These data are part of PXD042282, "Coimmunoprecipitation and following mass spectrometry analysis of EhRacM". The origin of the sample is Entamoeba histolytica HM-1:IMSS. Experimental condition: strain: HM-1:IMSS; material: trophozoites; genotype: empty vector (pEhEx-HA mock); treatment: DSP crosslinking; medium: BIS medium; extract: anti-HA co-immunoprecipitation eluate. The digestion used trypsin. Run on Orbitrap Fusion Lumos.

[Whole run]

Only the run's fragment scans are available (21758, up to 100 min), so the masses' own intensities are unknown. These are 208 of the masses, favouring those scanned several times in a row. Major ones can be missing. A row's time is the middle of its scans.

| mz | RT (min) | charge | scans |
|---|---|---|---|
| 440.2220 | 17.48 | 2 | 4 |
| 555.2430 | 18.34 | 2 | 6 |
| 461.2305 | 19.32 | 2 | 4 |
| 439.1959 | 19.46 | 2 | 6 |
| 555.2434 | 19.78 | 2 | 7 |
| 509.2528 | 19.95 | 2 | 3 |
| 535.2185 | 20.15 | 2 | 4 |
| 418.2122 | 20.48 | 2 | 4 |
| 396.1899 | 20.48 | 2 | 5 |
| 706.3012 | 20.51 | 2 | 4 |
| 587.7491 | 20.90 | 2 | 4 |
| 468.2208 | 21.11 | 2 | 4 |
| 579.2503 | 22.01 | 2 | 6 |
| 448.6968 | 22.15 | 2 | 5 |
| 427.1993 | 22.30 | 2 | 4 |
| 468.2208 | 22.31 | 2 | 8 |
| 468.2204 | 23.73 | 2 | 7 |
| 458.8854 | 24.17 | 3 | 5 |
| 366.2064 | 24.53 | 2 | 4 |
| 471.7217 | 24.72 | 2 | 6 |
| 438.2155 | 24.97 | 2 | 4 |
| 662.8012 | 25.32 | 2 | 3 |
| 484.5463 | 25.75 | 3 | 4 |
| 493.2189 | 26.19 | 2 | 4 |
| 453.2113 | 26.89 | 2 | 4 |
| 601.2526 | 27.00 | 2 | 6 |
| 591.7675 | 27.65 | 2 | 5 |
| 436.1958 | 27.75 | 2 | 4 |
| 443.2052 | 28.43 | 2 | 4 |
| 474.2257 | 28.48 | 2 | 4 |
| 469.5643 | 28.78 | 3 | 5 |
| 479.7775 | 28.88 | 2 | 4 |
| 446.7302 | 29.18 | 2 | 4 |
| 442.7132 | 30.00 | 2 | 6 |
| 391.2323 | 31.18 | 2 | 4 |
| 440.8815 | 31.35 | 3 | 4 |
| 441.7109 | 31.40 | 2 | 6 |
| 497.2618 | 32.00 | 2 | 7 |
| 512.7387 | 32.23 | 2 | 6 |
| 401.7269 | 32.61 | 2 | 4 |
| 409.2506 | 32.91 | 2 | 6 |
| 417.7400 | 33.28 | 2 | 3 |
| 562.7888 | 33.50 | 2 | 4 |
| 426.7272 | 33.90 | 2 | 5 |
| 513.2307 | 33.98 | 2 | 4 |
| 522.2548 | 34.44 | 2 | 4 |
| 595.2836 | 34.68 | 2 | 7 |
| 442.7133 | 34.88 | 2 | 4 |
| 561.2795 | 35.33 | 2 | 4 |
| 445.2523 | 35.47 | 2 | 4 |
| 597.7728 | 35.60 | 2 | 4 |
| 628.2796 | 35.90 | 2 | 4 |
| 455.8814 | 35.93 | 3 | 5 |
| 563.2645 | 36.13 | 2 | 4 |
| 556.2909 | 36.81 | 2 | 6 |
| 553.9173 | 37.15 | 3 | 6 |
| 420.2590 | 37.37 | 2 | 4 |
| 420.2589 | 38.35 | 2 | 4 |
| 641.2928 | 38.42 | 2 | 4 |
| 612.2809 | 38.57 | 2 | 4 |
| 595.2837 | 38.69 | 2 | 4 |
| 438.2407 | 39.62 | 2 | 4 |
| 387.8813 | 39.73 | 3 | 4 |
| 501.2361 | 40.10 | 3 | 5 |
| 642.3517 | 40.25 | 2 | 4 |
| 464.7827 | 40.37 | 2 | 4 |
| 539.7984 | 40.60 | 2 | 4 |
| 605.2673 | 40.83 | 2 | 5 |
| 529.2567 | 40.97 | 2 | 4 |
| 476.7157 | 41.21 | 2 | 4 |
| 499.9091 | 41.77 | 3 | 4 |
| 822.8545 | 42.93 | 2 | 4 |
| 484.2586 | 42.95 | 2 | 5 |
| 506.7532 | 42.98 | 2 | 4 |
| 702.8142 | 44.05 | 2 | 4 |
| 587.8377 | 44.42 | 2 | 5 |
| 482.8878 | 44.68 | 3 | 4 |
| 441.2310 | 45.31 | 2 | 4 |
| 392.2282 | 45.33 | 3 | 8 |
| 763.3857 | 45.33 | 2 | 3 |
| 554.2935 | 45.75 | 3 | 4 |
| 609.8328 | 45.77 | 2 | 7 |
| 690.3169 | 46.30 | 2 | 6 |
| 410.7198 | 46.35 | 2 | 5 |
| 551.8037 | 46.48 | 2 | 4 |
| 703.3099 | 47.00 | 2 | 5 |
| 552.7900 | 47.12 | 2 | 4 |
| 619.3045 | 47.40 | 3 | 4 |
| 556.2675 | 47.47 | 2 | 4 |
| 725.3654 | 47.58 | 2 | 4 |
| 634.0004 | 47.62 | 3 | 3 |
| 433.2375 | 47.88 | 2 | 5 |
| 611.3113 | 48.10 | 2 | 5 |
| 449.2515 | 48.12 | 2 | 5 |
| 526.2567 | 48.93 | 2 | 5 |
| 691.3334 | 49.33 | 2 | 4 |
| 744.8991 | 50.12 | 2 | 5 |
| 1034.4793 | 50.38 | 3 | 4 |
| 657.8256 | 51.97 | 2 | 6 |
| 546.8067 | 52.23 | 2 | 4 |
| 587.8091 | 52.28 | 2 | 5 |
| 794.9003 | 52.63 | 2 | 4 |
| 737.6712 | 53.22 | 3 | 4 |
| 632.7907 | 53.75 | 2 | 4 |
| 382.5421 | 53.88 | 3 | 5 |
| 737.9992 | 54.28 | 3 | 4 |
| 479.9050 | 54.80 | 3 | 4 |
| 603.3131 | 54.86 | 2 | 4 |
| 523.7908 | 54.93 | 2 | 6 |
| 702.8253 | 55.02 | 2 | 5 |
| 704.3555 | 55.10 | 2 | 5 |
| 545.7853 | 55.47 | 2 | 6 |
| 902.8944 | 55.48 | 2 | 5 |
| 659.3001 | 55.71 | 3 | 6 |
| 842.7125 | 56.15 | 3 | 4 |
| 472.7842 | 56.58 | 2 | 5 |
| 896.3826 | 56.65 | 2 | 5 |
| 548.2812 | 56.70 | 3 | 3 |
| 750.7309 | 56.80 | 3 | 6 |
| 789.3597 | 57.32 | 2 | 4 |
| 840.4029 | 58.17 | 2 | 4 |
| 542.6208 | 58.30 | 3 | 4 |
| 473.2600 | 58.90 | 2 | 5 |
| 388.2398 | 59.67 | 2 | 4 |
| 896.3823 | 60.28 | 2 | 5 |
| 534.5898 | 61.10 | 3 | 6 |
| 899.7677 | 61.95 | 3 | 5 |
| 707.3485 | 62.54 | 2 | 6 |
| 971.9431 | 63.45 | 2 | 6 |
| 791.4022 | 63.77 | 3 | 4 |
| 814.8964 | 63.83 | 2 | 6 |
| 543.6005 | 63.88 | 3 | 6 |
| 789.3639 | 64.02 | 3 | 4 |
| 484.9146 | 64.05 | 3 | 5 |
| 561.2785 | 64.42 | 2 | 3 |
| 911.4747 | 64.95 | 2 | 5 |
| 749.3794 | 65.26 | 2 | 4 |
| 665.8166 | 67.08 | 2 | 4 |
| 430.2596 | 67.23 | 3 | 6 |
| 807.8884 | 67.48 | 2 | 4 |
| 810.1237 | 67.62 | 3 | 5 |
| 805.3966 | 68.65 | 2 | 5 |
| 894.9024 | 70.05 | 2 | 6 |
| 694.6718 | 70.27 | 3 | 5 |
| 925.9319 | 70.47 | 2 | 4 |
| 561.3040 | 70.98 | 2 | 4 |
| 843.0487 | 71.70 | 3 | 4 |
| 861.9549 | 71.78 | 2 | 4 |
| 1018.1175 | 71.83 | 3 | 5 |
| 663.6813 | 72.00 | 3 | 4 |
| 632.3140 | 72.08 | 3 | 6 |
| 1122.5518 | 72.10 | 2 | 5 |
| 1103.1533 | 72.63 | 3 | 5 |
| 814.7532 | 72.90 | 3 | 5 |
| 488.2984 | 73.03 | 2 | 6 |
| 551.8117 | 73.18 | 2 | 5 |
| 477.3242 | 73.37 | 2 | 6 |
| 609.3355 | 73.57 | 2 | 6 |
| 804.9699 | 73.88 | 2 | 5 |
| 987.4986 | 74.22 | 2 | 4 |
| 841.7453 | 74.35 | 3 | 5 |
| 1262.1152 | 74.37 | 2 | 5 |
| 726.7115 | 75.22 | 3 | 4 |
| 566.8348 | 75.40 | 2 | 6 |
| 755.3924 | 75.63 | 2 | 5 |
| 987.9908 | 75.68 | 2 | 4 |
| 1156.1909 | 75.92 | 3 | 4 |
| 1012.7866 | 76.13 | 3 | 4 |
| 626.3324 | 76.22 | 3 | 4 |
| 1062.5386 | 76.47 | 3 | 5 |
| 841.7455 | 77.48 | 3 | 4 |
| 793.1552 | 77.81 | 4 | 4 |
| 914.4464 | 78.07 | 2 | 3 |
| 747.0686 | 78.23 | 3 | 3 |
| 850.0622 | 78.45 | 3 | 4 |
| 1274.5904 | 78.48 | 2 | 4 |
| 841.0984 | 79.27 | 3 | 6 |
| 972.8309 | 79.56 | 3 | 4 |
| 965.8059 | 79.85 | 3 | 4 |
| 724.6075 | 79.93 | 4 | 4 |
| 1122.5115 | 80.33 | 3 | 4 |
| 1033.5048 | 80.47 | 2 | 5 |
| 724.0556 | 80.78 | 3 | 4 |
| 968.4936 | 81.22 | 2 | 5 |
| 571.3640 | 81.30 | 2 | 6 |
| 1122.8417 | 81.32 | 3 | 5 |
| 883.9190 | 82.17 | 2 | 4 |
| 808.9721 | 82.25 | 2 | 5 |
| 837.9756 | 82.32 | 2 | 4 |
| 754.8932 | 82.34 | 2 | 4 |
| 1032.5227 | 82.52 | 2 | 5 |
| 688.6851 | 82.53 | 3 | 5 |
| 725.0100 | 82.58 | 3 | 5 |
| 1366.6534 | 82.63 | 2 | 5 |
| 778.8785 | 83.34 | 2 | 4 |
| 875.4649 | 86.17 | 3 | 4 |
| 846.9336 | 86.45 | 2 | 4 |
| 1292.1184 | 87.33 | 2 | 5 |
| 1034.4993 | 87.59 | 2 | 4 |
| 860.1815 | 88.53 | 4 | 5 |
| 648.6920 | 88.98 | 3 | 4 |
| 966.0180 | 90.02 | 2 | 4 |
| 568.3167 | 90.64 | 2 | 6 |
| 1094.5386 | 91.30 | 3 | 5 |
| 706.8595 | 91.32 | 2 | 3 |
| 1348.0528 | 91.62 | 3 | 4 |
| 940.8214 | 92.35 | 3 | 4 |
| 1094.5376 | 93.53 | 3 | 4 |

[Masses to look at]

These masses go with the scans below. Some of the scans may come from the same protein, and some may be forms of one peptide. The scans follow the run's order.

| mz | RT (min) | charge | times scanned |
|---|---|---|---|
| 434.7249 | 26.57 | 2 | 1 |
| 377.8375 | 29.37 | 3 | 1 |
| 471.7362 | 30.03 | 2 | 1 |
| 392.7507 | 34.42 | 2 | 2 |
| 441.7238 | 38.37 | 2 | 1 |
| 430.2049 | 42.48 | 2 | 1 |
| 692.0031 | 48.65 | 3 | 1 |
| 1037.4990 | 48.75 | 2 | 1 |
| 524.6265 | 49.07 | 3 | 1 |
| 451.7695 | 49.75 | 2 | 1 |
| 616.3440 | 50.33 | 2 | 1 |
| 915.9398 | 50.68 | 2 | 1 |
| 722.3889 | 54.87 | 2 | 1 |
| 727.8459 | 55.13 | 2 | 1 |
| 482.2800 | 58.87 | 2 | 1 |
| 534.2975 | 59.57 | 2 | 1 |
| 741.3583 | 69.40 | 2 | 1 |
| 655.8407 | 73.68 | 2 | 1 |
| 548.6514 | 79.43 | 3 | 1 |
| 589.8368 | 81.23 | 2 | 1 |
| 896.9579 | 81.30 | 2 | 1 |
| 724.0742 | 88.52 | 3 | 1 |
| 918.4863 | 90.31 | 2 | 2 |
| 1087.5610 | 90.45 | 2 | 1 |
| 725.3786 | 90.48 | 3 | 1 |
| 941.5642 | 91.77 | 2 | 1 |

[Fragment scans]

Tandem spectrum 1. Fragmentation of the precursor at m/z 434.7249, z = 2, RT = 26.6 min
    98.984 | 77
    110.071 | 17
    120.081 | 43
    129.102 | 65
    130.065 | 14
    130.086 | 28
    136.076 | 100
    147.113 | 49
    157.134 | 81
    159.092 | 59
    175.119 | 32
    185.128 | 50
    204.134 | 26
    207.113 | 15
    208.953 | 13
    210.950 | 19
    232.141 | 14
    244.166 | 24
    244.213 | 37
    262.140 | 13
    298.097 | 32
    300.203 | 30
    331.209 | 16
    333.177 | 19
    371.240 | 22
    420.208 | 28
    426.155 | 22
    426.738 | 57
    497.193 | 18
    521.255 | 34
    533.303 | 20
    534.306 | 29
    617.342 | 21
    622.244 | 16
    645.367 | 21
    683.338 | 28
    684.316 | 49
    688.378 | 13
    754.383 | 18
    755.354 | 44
Candidate: IAYTTDGK, 0.99
Peak identities:
129.102,y1-H2O
130.086,y1-NH3
136.076,Imm-Y
147.113,y1
157.134,a2
185.128,b2
204.134,y2
420.208,y4
521.255,y5
684.316,y6
755.354,y7

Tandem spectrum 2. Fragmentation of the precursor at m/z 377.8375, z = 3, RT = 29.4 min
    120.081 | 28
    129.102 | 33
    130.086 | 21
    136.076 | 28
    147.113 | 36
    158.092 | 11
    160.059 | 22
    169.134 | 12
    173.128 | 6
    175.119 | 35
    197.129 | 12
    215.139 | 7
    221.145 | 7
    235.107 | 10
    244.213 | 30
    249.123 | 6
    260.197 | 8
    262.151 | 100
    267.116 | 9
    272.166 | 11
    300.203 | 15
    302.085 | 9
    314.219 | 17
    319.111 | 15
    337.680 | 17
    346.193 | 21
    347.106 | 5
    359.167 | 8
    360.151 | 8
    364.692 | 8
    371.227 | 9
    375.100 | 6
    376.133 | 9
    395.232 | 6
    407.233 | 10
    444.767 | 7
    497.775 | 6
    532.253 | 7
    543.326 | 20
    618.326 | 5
Candidate: KDSM[Oxidation]TYQDK, 0.35
Peak identities:
129.102,y1-H2O
130.086,y1-NH3
136.076,Imm-Y
147.113,y1

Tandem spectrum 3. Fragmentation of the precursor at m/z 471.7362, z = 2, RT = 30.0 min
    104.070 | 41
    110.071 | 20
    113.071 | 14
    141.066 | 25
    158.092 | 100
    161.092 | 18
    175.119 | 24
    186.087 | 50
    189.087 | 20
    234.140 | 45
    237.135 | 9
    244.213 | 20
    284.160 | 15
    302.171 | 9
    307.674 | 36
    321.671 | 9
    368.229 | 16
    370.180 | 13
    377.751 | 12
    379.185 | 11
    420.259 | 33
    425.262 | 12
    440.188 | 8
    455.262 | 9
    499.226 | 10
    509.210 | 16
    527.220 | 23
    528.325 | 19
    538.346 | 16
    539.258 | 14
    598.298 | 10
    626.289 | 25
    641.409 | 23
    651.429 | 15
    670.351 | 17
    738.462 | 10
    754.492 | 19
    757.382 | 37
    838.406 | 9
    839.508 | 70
Candidate: NASGSASHVL, 0.90
Peak identities:
110.071,Imm-H
158.092,a2
186.087,b2
368.229,y3
455.262,y4
670.351,y7
757.382,y8

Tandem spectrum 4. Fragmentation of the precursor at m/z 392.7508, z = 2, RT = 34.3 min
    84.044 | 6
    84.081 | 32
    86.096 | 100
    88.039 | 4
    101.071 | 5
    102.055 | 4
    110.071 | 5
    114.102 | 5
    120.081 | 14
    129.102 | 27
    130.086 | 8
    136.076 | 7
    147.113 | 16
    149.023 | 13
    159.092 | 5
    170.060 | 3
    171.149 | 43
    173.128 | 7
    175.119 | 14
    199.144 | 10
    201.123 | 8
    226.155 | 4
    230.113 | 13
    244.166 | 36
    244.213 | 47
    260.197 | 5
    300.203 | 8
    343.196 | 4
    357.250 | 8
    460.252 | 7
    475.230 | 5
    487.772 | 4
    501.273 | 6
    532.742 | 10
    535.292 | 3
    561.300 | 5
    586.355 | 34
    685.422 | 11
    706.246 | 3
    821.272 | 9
Candidate: VVTQLPK, 0.99
Peak identities:
84.044,Imm-Q-NH3
84.081,Imm-K-NH3
86.096,Imm-L/I
101.071,Imm-Q
129.102,y1-H2O
130.086,y1-NH3
147.113,y1
171.149,a2
173.128,internal VT-CO
199.144,b2
201.123,internal VT
226.155,y2-H2O
230.113,internal TQ
244.166,y2
343.196,internal TQL
357.250,y3
586.355,y5
685.422,y6

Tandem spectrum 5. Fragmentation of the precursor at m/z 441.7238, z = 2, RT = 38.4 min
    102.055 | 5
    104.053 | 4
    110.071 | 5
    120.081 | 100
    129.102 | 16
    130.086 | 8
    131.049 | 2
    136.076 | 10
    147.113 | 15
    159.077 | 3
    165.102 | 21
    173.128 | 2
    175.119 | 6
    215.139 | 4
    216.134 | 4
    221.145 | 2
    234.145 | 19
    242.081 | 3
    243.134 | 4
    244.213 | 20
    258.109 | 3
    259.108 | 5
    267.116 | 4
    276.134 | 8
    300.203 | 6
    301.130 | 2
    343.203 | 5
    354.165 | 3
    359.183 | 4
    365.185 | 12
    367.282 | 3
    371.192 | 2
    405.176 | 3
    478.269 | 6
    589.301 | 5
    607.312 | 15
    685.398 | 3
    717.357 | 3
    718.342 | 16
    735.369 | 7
Candidate: FQEIMSK, 0.99
Peak identities:
102.055,Imm-E
104.053,Imm-M
120.081,Imm-F
129.102,y1-H2O
130.086,y1-NH3
147.113,y1
215.139,internal EI-CO
216.134,y2-H2O
234.145,y2
243.134,internal EI
258.109,internal QE
259.108,b2-NH3
276.134,b2
359.183,y6-H2O(2+)
365.185,y3
371.192,internal QEI
405.176,b3
478.269,y4
589.301,y5-H2O
607.312,y5
717.357,y6-H2O
718.342,y6-NH3
735.369,y6

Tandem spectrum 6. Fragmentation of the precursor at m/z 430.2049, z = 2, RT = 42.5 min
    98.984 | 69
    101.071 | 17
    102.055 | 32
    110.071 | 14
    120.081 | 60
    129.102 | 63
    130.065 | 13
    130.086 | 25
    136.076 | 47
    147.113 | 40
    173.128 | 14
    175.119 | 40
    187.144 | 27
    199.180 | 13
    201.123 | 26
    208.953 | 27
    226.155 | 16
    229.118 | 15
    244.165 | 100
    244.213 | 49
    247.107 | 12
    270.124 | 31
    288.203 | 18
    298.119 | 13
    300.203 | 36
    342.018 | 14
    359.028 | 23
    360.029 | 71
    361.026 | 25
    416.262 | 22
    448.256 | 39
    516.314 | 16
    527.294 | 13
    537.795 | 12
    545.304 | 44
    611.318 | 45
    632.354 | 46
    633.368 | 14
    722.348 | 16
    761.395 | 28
Candidate: M[Oxidation]TYGFPK, 0.99
Peak identities:
120.081,Imm-F
129.102,y1-H2O
130.086,y1-NH3
136.076,Imm-Y
147.113,y1
226.155,y2-H2O
244.165,y2
448.256,y4
611.318,y5

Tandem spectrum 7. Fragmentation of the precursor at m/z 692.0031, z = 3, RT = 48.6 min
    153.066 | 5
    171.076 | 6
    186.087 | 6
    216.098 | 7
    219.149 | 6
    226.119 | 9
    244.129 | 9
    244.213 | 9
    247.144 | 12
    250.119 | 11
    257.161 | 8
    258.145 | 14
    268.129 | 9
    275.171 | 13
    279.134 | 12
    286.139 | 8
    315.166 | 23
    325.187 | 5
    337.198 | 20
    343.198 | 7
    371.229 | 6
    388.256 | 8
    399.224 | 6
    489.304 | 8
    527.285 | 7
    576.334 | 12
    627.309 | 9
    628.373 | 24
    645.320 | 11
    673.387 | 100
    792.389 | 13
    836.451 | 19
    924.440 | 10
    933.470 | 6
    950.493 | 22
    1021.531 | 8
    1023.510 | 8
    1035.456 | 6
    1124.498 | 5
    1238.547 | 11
Candidate: DKVNSTFC[Carbamidomethyl]TANYPSTIQK, 0.99
Peak identities:
186.087,internal AN
226.119,b2-H2O
244.129,b2
257.161,y2-H2O
258.145,y2-NH3
268.129,internal PST-H2O
275.171,y2
286.139,internal PST
325.187,b3-H2O
337.198,y6(2+)
343.198,b3
371.229,y3-NH3
388.256,y3
399.224,internal PSTI
489.304,y4
527.285,internal PSTIQ
576.334,y5
627.309,b6-H2O
645.320,b6
673.387,y6
792.389,b7
836.451,y7
933.470,y8-NH3
950.493,y8
1021.531,y9
1035.456,b9-H2O
1124.498,b10
1238.547,b11

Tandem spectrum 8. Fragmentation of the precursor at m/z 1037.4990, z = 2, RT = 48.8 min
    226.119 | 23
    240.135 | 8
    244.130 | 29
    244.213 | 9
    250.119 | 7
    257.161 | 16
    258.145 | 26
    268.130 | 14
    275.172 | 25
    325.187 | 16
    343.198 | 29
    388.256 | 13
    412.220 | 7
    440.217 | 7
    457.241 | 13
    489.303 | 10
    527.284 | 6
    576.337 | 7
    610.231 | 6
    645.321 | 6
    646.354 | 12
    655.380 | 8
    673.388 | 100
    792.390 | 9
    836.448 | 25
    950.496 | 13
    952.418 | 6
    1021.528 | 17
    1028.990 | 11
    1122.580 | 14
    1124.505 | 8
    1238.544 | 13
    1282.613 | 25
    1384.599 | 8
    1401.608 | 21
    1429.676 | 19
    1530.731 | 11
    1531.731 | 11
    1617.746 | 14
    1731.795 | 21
The same neutral mass as scan 7, in a different charge state and at about the same time. Recurring here: scan 7's y2, y3, y4, y5, y6, y7, y8 and y9.
Candidate: DKVNSTFC[Carbamidomethyl]TANYPSTIQK, 0.99
Peak identities:
226.119,b2-H2O
244.130,b2
257.161,y2-H2O
258.145,y2-NH3
275.172,y2
325.187,b3-H2O
343.198,b3
388.256,y3
440.217,b4-NH3
457.241,b4
489.303,y4
527.284,internal PSTIQ
576.337,y5
645.321,b6
655.380,y6-H2O
673.388,y6
792.390,b7
836.448,y7
950.496,y8
952.418,b8
1021.528,y9
1028.990,precursor-NH3(2+)
1122.580,y10
1124.505,b10
1238.544,b11
1282.613,y11
1401.608,b12
1429.676,y12
1530.731,y13
1531.731,y13 13C
1617.746,y14
1731.795,y15

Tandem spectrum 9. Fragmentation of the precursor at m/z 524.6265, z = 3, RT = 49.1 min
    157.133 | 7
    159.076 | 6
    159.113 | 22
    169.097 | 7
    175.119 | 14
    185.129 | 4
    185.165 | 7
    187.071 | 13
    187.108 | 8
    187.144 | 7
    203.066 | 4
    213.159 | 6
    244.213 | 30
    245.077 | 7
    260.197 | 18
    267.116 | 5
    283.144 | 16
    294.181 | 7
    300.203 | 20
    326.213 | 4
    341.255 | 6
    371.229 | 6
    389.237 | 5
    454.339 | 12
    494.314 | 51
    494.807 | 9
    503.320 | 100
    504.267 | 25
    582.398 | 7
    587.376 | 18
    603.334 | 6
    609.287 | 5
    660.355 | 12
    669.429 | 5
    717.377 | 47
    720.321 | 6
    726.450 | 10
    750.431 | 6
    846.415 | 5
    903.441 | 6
Candidate: KLVIAGSGEGGVDELK, 0.99
Peak identities:
260.197,y2
326.213,b7-H2O(2+)
341.255,b3
371.229,y3-H2O
389.237,y3
454.339,b4
504.267,y4
582.398,b6
603.334,y5
660.355,y6
669.429,b7
717.377,y7
726.450,b8
846.415,y8
903.441,y9

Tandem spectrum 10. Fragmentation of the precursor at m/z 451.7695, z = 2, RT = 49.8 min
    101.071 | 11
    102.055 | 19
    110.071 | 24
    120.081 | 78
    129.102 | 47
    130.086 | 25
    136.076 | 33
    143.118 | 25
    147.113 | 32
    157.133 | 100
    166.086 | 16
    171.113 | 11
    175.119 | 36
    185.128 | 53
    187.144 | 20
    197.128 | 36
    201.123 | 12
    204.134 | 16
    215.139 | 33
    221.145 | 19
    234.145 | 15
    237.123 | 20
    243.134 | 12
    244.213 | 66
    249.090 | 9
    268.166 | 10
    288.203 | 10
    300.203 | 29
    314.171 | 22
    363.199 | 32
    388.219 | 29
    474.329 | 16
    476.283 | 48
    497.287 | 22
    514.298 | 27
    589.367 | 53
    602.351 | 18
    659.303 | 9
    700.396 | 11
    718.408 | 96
Candidate: ALEIISTR, 0.99
Peak identities:
102.055,Imm-E
157.133,a2
175.119,y1
185.128,b2
314.171,b3
363.199,y3
476.283,y4
589.367,y5
700.396,y6-H2O
718.408,y6

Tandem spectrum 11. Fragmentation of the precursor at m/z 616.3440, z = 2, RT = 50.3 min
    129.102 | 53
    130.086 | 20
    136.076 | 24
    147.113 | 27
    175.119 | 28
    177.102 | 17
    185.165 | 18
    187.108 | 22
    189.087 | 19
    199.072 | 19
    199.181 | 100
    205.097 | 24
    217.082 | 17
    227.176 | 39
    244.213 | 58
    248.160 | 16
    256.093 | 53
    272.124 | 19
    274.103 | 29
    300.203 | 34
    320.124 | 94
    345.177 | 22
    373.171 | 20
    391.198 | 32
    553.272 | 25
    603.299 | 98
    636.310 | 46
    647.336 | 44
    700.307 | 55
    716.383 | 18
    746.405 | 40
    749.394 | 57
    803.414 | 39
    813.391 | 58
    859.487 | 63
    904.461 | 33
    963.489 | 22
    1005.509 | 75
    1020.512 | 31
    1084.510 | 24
Candidate: LLTTSLPEETK, 0.99
Peak identities:
129.102,y1-H2O
130.086,y1-NH3
147.113,y1
199.181,a2
227.176,b2
248.160,y2
603.299,y5
716.383,y6
803.414,y7
904.461,y8
1005.509,y9
Probably mixed in: FGDVIM[Oxidation]NTYR (2+), giving y1 175.119, b2 205.097, b3 320.124, y4 553.272, y5 700.307, y6 813.391, y9 1084.510

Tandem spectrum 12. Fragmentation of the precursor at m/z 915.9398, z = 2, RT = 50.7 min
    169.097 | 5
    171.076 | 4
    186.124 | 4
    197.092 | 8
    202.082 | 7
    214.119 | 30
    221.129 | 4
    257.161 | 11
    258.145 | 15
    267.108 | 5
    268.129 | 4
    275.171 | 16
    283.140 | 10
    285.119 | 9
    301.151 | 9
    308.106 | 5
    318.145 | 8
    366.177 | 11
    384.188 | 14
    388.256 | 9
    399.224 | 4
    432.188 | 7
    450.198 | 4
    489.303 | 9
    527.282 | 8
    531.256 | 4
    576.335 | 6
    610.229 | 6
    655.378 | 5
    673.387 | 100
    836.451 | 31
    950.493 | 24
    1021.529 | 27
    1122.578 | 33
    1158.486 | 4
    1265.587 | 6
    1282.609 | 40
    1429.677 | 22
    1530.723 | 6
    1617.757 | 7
Against scan 8, this peptide measures about 243.12 Da lighter. Recurring here: scan 8's y7, y8, y9, y10, y11, y12, y13 and y14. Shifted by that mass: that scan's b4 to 214.119 (b2 here), b12 to 1158.486 (b10 here).
Candidate: VNSTFC[Carbamidomethyl]TANYPSTIQK, 0.99
Peak identities:
186.124,a2
197.092,b2-NH3
202.082,internal NS
214.119,b2
257.161,y2-H2O
258.145,y2-NH3
275.171,y2
283.140,b3-H2O
301.151,b3
308.106,internal FC[Carbamidomethyl]
384.188,b4-H2O
388.256,y3
399.224,internal PSTI
450.198,internal NSTF
489.303,y4
527.282,internal PSTIQ
531.256,b5-H2O
576.335,y5
655.378,y6-H2O
673.387,y6
836.451,y7
950.493,y8
1021.529,y9
1122.578,y10
1158.486,b10
1265.587,y11-NH3
1282.609,y11
1429.677,y12
1530.723,y13
1617.757,y14

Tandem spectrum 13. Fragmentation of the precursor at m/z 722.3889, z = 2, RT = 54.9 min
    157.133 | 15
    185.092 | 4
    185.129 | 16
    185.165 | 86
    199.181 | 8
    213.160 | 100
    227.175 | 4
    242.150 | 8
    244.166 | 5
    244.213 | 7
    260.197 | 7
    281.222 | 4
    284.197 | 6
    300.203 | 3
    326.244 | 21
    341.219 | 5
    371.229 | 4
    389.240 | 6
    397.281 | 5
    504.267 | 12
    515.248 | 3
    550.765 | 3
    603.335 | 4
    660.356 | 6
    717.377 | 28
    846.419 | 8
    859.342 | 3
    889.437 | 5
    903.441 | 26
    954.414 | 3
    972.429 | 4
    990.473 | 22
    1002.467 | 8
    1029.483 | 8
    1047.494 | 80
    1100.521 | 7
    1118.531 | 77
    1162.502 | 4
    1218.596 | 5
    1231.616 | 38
Compared with scan 9, the neutral mass is about 128.09 Da lighter. Recurring here: scan 9's y2, y3, y4, y5, y6, y7, y8 and y9. Shifted by that mass: that scan's b3 to 213.160 (b2 here), b4 to 326.244 (b3 here).
Candidate: LVIAGSGEGGVDELK, 0.99
Peak identities:
157.133,internal IA-CO
185.129,internal IA
185.165,a2
213.160,b2
242.150,internal IAG
260.197,y2
284.197,internal VIA
326.244,b3
341.219,internal VIAG
371.229,y3-H2O
389.240,y3
397.281,b4
504.267,y4
515.248,y11-H2O(2+)
550.765,y12-H2O(2+)
603.335,y5
660.356,y6
717.377,y7
846.419,y8
903.441,y9
990.473,y10
1029.483,y11-H2O
1047.494,y11
1100.521,y12-H2O
1118.531,y12
1231.616,y13

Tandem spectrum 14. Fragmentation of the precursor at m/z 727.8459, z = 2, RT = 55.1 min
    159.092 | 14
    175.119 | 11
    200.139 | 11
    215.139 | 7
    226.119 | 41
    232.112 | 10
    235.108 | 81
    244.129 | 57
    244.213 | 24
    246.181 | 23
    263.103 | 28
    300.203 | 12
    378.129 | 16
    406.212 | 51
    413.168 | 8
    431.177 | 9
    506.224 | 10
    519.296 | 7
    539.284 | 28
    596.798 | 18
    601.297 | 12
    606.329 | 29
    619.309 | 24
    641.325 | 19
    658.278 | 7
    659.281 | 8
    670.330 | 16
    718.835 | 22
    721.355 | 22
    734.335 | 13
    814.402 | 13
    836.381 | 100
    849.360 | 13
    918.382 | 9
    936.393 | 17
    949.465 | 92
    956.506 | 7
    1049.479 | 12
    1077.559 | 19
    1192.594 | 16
Candidate: DFDKIDDSIC[Carbamidomethyl]VK, 0.99
Peak identities:
235.108,a2
244.129,internal DK
246.181,y2
263.103,b2
378.129,b3
406.212,y3
431.177,internal IDDS
506.224,b4
519.296,y4
539.284,y9(2+)
596.798,y10(2+)
601.297,b5-H2O
606.329,y5
619.309,b5
670.330,y11(2+)
718.835,precursor-H2O(2+)
721.355,y6
734.335,b6
836.381,y7
849.360,b7
918.382,b8-H2O
936.393,b8
949.465,y8
1049.479,b9
1077.559,y9
1192.594,y10

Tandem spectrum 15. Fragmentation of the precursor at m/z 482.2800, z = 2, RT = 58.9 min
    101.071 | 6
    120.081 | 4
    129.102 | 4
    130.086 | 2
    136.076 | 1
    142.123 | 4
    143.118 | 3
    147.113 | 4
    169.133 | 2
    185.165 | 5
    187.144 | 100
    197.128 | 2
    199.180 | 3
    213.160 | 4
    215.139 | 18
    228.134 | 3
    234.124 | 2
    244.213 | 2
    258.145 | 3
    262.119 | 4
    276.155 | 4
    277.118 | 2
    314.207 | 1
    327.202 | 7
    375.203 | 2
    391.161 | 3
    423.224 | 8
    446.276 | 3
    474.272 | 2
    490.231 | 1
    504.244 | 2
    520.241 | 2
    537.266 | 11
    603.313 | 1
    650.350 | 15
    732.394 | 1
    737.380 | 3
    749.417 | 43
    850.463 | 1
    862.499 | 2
Candidate: TIVLNFEK, 0.99
Peak identities:
120.081,Imm-F
129.102,y1-H2O
130.086,y1-NH3
147.113,y1
185.165,internal IV-CO
187.144,a2
197.128,b2-H2O
213.160,internal IV
215.139,b2
228.134,internal LN
234.124,internal NF-CO
258.145,y2-H2O
262.119,internal NF
276.155,y2
277.118,internal FE
314.207,b3
327.202,internal VLN
375.203,internal LNF
391.161,internal NFE
423.224,y3
474.272,internal VLNF
504.244,internal LNFE
520.241,y4-NH3
537.266,y4
650.350,y5
732.394,y6-NH3
749.417,y6
862.499,y7

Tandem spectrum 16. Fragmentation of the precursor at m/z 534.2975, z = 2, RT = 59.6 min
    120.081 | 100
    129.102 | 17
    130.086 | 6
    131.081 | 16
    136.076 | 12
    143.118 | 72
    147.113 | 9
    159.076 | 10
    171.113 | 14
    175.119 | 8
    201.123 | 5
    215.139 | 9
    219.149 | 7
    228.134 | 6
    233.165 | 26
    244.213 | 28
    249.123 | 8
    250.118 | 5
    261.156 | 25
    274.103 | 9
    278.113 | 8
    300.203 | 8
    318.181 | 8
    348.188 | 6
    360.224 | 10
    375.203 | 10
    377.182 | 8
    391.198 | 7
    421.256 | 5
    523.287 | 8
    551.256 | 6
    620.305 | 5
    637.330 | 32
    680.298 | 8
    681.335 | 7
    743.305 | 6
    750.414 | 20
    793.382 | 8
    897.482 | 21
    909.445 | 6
Candidate: GIFINYVNK, 0.99
Peak identities:
120.081,Imm-F
129.102,y1-H2O
130.086,y1-NH3
136.076,Imm-Y
143.118,a2
147.113,y1
171.113,b2
228.134,internal IN
250.118,internal NY-CO
261.156,y2
278.113,internal NY
318.181,b3
360.224,y3
375.203,internal FIN
377.182,internal NYV
391.198,internal INY
523.287,y4
620.305,y5-NH3
637.330,y5
750.414,y6
897.482,y7

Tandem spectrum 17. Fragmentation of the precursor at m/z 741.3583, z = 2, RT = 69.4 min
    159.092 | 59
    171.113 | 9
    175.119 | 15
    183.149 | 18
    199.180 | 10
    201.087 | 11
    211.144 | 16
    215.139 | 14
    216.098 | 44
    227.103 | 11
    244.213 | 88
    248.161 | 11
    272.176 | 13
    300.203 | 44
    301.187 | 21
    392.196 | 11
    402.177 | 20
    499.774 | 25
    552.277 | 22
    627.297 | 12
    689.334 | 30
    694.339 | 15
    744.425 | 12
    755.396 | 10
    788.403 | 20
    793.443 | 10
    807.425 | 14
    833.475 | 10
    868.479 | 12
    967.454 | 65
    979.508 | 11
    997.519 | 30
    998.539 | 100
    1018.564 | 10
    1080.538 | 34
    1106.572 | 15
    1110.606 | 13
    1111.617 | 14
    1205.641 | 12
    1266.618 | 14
Candidate: TNWIC[Carbamidomethyl]LTYEGPK, 0.99
Peak identities:
159.092,Imm-W
216.098,b2
301.187,y3
402.177,b3
694.339,y6
807.425,y7
967.454,y8
1080.538,y9
1266.618,y10

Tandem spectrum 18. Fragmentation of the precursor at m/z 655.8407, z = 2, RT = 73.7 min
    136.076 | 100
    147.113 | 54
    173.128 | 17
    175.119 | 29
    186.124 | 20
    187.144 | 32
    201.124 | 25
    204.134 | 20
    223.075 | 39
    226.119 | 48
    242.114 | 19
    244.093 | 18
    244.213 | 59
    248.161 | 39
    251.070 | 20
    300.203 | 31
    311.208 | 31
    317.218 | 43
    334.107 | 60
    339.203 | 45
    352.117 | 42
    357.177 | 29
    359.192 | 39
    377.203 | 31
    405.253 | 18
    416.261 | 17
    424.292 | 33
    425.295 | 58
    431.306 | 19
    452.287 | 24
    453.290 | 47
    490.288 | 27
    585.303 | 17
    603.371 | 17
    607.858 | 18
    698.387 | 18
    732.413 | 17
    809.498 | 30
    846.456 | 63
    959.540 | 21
Candidate: N[Deamidated]GVNNLIQFYK, 0.35 / NGVN[Deamidated]NLIQFYK, 0.05 / NGVNN[Deamidated]LIQFYK, 0.05
The peaks do not settle the modification site.
Peak identities, assuming the first:
136.076,Imm-Y
147.113,y1
585.303,y4
698.387,y5

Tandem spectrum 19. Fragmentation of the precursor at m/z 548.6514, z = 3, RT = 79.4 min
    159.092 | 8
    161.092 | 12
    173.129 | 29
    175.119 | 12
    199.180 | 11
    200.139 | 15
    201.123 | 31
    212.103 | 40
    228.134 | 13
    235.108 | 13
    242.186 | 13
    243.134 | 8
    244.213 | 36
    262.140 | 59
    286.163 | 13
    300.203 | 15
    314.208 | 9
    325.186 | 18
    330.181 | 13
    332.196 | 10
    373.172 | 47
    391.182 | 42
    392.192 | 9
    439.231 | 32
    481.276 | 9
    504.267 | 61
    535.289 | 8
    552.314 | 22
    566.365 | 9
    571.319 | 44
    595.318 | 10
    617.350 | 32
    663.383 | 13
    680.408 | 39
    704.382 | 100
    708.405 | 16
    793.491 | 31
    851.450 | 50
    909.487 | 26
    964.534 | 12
Candidate: IKPNINLFSLIEDK, 0.99
Peak identities:
173.129,internal SL-CO
200.139,internal NI-CO
201.123,internal SL
212.103,internal PN
228.134,internal NI
235.108,internal FS
242.186,b2
243.134,internal IE
262.140,y2
314.208,internal SLI
325.186,internal PNI
332.196,b6-NH3(2+)
373.172,y3-H2O
391.182,y3
439.231,internal PNIN
504.267,y4
552.314,internal PNINL
566.365,b5
617.350,y5
663.383,b6-NH3
680.408,b6
704.382,y6
793.491,b7
851.450,y7
964.534,y8

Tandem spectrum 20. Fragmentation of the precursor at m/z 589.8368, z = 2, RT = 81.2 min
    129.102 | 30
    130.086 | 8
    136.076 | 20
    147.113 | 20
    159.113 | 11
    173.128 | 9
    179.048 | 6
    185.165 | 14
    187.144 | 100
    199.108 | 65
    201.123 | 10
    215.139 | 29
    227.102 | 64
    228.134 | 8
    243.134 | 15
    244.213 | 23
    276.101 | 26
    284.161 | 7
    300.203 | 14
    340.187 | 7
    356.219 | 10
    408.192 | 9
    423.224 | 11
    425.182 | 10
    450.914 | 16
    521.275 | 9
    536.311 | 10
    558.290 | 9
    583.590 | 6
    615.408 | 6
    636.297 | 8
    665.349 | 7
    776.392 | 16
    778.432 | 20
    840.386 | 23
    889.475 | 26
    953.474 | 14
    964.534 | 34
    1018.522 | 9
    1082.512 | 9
Candidate: TLSVIELFEK, 0.99
Peak identities:
129.102,y1-H2O
130.086,y1-NH3
147.113,y1
187.144,a2
215.139,b2
284.161,b3-H2O
356.219,internal IEL
423.224,y3
536.311,y4
665.349,y5
778.432,y6
964.534,y8

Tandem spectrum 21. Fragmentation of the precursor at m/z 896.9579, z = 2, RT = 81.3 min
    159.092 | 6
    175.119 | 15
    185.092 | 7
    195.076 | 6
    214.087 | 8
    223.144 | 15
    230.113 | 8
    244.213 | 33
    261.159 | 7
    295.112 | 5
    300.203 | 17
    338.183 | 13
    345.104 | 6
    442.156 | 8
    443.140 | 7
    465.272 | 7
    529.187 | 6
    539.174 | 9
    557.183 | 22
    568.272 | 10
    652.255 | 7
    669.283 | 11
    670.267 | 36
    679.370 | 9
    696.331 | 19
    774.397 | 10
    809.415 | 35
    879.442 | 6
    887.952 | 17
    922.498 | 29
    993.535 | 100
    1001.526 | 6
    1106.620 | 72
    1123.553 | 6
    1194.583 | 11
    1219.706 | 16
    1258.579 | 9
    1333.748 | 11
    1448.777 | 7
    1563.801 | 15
Candidate: QTDDNLIALLQTEYR, 0.99
Peak identities:
175.119,y1
230.113,b2
338.183,y2
345.104,internal DDN
442.156,b4-H2O
443.140,b4-NH3
557.183,b5-NH3
568.272,y4
669.283,b6-H2O
670.267,b6-NH3
696.331,y5
809.415,y6
887.952,precursor-H2O(2+)
922.498,y7
993.535,y8
1106.620,y9
1219.706,y10
1333.748,y11
1448.777,y12
1563.801,y13

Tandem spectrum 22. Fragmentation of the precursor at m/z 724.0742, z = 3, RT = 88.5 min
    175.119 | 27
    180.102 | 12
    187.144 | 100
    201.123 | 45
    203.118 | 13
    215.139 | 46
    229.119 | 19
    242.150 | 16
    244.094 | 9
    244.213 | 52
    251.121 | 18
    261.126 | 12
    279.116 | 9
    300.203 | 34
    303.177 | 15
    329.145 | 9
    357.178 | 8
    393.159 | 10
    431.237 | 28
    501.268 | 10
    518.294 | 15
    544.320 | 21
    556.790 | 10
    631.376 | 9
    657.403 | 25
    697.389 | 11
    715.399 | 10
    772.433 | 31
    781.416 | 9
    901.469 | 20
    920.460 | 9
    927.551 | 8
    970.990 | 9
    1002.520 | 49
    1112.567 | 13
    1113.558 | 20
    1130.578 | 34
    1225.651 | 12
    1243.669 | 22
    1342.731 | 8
Candidate: TILSAQTLVIQTEDLLQQR, 0.99
Peak identities:
175.119,y1
187.144,a2
201.123,internal LS
215.139,b2
229.119,internal DL
242.150,internal IQ
303.177,y2
431.237,y3
544.320,y4
556.790,y9-H2O(2+)
657.403,y5
697.389,b7-H2O
715.399,b7
772.433,y6
901.469,y7
927.551,b9
1002.520,y8
1112.567,y9-H2O
1113.558,y9-NH3
1130.578,y9
1225.651,y10-H2O
1243.669,y10
1342.731,y11

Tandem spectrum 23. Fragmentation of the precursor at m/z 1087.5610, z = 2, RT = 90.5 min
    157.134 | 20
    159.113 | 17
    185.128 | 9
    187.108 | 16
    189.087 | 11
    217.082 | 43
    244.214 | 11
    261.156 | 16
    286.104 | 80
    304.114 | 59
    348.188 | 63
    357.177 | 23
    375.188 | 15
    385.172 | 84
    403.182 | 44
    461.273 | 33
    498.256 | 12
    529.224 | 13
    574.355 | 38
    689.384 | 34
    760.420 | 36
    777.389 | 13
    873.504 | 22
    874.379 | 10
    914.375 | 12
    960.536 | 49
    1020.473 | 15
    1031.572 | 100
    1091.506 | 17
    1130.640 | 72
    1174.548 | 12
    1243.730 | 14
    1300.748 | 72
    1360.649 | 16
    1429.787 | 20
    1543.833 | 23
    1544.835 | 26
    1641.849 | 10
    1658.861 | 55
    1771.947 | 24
Candidate: SESVIDNEGLVASLADLLSNK, 0.99
Peak identities:
157.134,internal LA-CO
159.113,internal SV-CO
185.128,internal LA
187.108,internal SV
189.087,a2
217.082,b2
261.156,y2
286.104,b3-H2O
304.114,b3
348.188,y3
375.188,a4
385.172,b4-H2O
403.182,b4
461.273,y4
498.256,b5-H2O
574.355,y5
689.384,y6
760.420,y7
873.504,y8
874.379,b8
914.375,b9-NH3
960.536,y9
1031.572,y10
1130.640,y11
1243.730,y12
1300.748,y13
1429.787,y14
1543.833,y15
1544.835,y15 13C
1658.861,y16
1771.947,y17

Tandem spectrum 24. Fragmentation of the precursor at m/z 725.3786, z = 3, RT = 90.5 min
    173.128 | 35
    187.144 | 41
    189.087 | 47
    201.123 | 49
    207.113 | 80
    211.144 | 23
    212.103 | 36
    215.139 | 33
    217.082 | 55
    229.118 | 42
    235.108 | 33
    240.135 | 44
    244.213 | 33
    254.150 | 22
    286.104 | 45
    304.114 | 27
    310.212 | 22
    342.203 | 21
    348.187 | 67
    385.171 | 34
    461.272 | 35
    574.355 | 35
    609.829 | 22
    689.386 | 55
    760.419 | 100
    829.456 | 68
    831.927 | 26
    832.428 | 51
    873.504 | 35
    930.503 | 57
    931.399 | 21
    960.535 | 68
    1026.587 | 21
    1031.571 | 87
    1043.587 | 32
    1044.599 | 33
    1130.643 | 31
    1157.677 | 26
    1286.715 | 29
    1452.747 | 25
Same neutral mass as scan 23, at another charge and at about the same time. Shared peaks include scan 23's y4, y5, y6, y7, y8, y9, y10 and y11.
Candidate: SESVIDNEGLVASLADLLSNK, 0.99
Peak identities:
173.128,internal SL-CO
189.087,a2
201.123,internal SL
217.082,b2
229.118,internal ID
286.104,b3-H2O
304.114,b3
342.203,internal DLL
348.187,y3
385.171,b4-H2O
461.272,y4
574.355,y5
689.386,y6
760.419,y7
873.504,y8
931.399,b9
960.535,y9
1031.571,y10
1130.643,y11

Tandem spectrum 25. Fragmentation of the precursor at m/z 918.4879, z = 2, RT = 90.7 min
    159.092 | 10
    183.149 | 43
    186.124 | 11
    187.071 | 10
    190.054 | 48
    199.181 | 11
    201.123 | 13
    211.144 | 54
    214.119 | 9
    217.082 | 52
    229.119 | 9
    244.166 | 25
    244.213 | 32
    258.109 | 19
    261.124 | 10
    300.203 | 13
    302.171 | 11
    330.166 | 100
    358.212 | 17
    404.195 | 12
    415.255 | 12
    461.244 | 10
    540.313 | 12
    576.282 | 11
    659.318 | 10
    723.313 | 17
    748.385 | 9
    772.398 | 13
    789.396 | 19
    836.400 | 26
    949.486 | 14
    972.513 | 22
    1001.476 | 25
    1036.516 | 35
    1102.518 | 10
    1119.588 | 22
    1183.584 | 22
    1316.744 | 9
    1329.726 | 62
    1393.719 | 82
Candidate: TDLLPLFSIIM[Oxidation]TAC[Carbamidomethyl]PK, 0.99
Peak identities:
183.149,internal LP-CO
201.123,internal SI
211.144,internal LP
217.082,b2
229.119,internal DL
244.166,y2
261.124,internal IM[Oxidation]
302.171,a3
330.166,b3
358.212,internal PLF
404.195,y3
461.244,internal SIIM[Oxidation]
576.282,y5
659.318,y6-CH4SO
723.313,y6
772.398,y7-CH4SO
836.400,y7
949.486,y8
972.513,y9-CH4SO
1036.516,y9
1119.588,y10-CH4SO
1183.584,y10
1329.726,y12-CH4SO
1393.719,y12

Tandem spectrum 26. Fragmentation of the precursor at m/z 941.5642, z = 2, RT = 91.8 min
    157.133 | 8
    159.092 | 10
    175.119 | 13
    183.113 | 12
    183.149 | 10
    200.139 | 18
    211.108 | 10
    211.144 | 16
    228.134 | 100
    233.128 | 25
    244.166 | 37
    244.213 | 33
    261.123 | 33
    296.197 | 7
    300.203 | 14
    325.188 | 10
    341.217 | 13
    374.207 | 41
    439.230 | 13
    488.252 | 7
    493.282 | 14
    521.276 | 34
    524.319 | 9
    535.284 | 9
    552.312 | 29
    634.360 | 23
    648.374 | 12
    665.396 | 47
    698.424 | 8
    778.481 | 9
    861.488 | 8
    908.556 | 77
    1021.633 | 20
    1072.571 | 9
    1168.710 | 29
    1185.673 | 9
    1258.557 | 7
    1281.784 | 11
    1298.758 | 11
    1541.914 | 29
Candidate: INIPYLFIPINNIIPK, 0.99
Peak identities:
183.149,internal IP-CO
200.139,a2
211.108,b2-NH3
211.144,internal IP
228.134,b2
233.128,internal PY-CO
244.166,y2
261.123,internal PY
325.188,internal NIP
341.217,b3
374.207,internal IPY
439.230,internal PINN
488.252,internal NIPY
521.276,internal PYLF
552.312,internal PINNI
634.360,internal PYLFI
665.396,internal PINNII
698.424,y6
861.488,b7
908.556,y8
1021.633,y9
1168.710,y10
1281.784,y11
1298.758,b11
1541.914,y13

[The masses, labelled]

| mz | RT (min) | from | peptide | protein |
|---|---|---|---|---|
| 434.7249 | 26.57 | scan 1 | IAYTTDGK | WW domain-containing protein (C4LWL0) |
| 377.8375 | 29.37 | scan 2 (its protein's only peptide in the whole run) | KDSM[Oxidation]TYQDK (only a guess) | Protein kinase domain-containing protein (C4LU85), if the peptide is right (rests on one peptide) |
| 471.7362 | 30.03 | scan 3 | NASGSASHVL | Actin-binding protein, cofilin/tropomyosin family (C4LVQ1) |
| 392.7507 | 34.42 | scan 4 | VVTQLPK | Uncharacterized protein (C4M0Z5) |
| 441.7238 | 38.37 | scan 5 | FQEIMSK | Actin-binding protein, cofilin/tropomyosin family (C4LVQ1) |
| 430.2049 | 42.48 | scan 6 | M[Oxidation]TYGFPK | Uncharacterized protein (C4M0Z5) |
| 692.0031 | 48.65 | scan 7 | DKVNSTFC[Carbamidomethyl]TANYPSTIQK | Uncharacterized protein (C4M0Z5) |
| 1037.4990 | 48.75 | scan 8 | DKVNSTFC[Carbamidomethyl]TANYPSTIQK | Uncharacterized protein (C4M0Z5) |
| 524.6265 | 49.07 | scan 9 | KLVIAGSGEGGVDELK | Actin-binding protein, cofilin/tropomyosin family (C4LVQ1) |
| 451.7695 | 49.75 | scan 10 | ALEIISTR | WW domain-containing protein (C4LWL0) |
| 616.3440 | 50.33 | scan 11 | LLTTSLPEETK | WW domain-containing protein (C4LWL0) |
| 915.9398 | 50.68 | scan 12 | VNSTFC[Carbamidomethyl]TANYPSTIQK | Uncharacterized protein (C4M0Z5) |
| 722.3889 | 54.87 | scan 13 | LVIAGSGEGGVDELK | Actin-binding protein, cofilin/tropomyosin family (C4LVQ1) |
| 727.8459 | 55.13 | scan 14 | DFDKIDDSIC[Carbamidomethyl]VK | Actin-binding protein, cofilin/tropomyosin family (C4LVQ1) |
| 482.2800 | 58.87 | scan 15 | TIVLNFEK | Uncharacterized protein (C4M0Z5) |
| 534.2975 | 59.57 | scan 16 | GIFINYVNK | Uncharacterized protein (C4M0Z5) |
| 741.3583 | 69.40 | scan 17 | TNWIC[Carbamidomethyl]LTYEGPK | Actin-binding protein, cofilin/tropomyosin family (C4LVQ1) |
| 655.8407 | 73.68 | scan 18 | N[Deamidated]GVNNLIQFYK (only a guess) | WW domain-containing protein (C4LWL0), if the peptide is right |
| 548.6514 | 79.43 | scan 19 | IKPNINLFSLIEDK | WW domain-containing protein (C4LWL0) |
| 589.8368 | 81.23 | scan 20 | TLSVIELFEK | Uncharacterized protein (C4MBD9) |
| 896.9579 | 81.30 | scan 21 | QTDDNLIALLQTEYR | WW domain-containing protein (C4LWL0) |
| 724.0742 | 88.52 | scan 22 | TILSAQTLVIQTEDLLQQR | Uncharacterized protein (C4MBD9) |
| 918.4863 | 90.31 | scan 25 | TDLLPLFSIIM[Oxidation]TAC[Carbamidomethyl]PK | WW domain-containing protein (C4LWL0) |
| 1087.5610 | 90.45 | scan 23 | SESVIDNEGLVASLADLLSNK | WW domain-containing protein (C4LWL0) |
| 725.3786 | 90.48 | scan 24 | SESVIDNEGLVASLADLLSNK | WW domain-containing protein (C4LWL0) |
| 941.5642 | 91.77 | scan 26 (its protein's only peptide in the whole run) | INIPYLFIPINNIIPK | Aminoalcoholphosphotransferase, putative (C4M9P0) (rests on one peptide) |

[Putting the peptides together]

- Scans 1, 10, 11, 19, 21, 23, 24 and 25: 7 peptides of WW domain-containing protein (EHI_069220, C4LWL0). These scans cover residues 13-20, 145-158, 602-616, 942-949, 962-972, 1008-1023 and 1092-1112 of its 1327 residues. Scan 18 may belong here too.
- Scans 3, 5, 9, 13, 14 and 17: 6 peptides of Actin-binding protein, cofilin/tropomyosin family (EHI_186840, C4LVQ1). These scans cover residues 12-18, 26-37, 40-55, 70-81 and 137-146 of its 146 residues.
- Scans 4, 6, 7, 8, 12, 15 and 16: 6 peptides of Uncharacterized protein (EHI_135090, C4M0Z5). These scans cover residues 1-7, 44-68, 133-140 and 174-182 of its 367 residues.
- Scans 20 and 22: 2 peptides of Uncharacterized protein (EHI_053850, C4MBD9). These scans cover residues 20-29 and 324-342 of its 652 residues.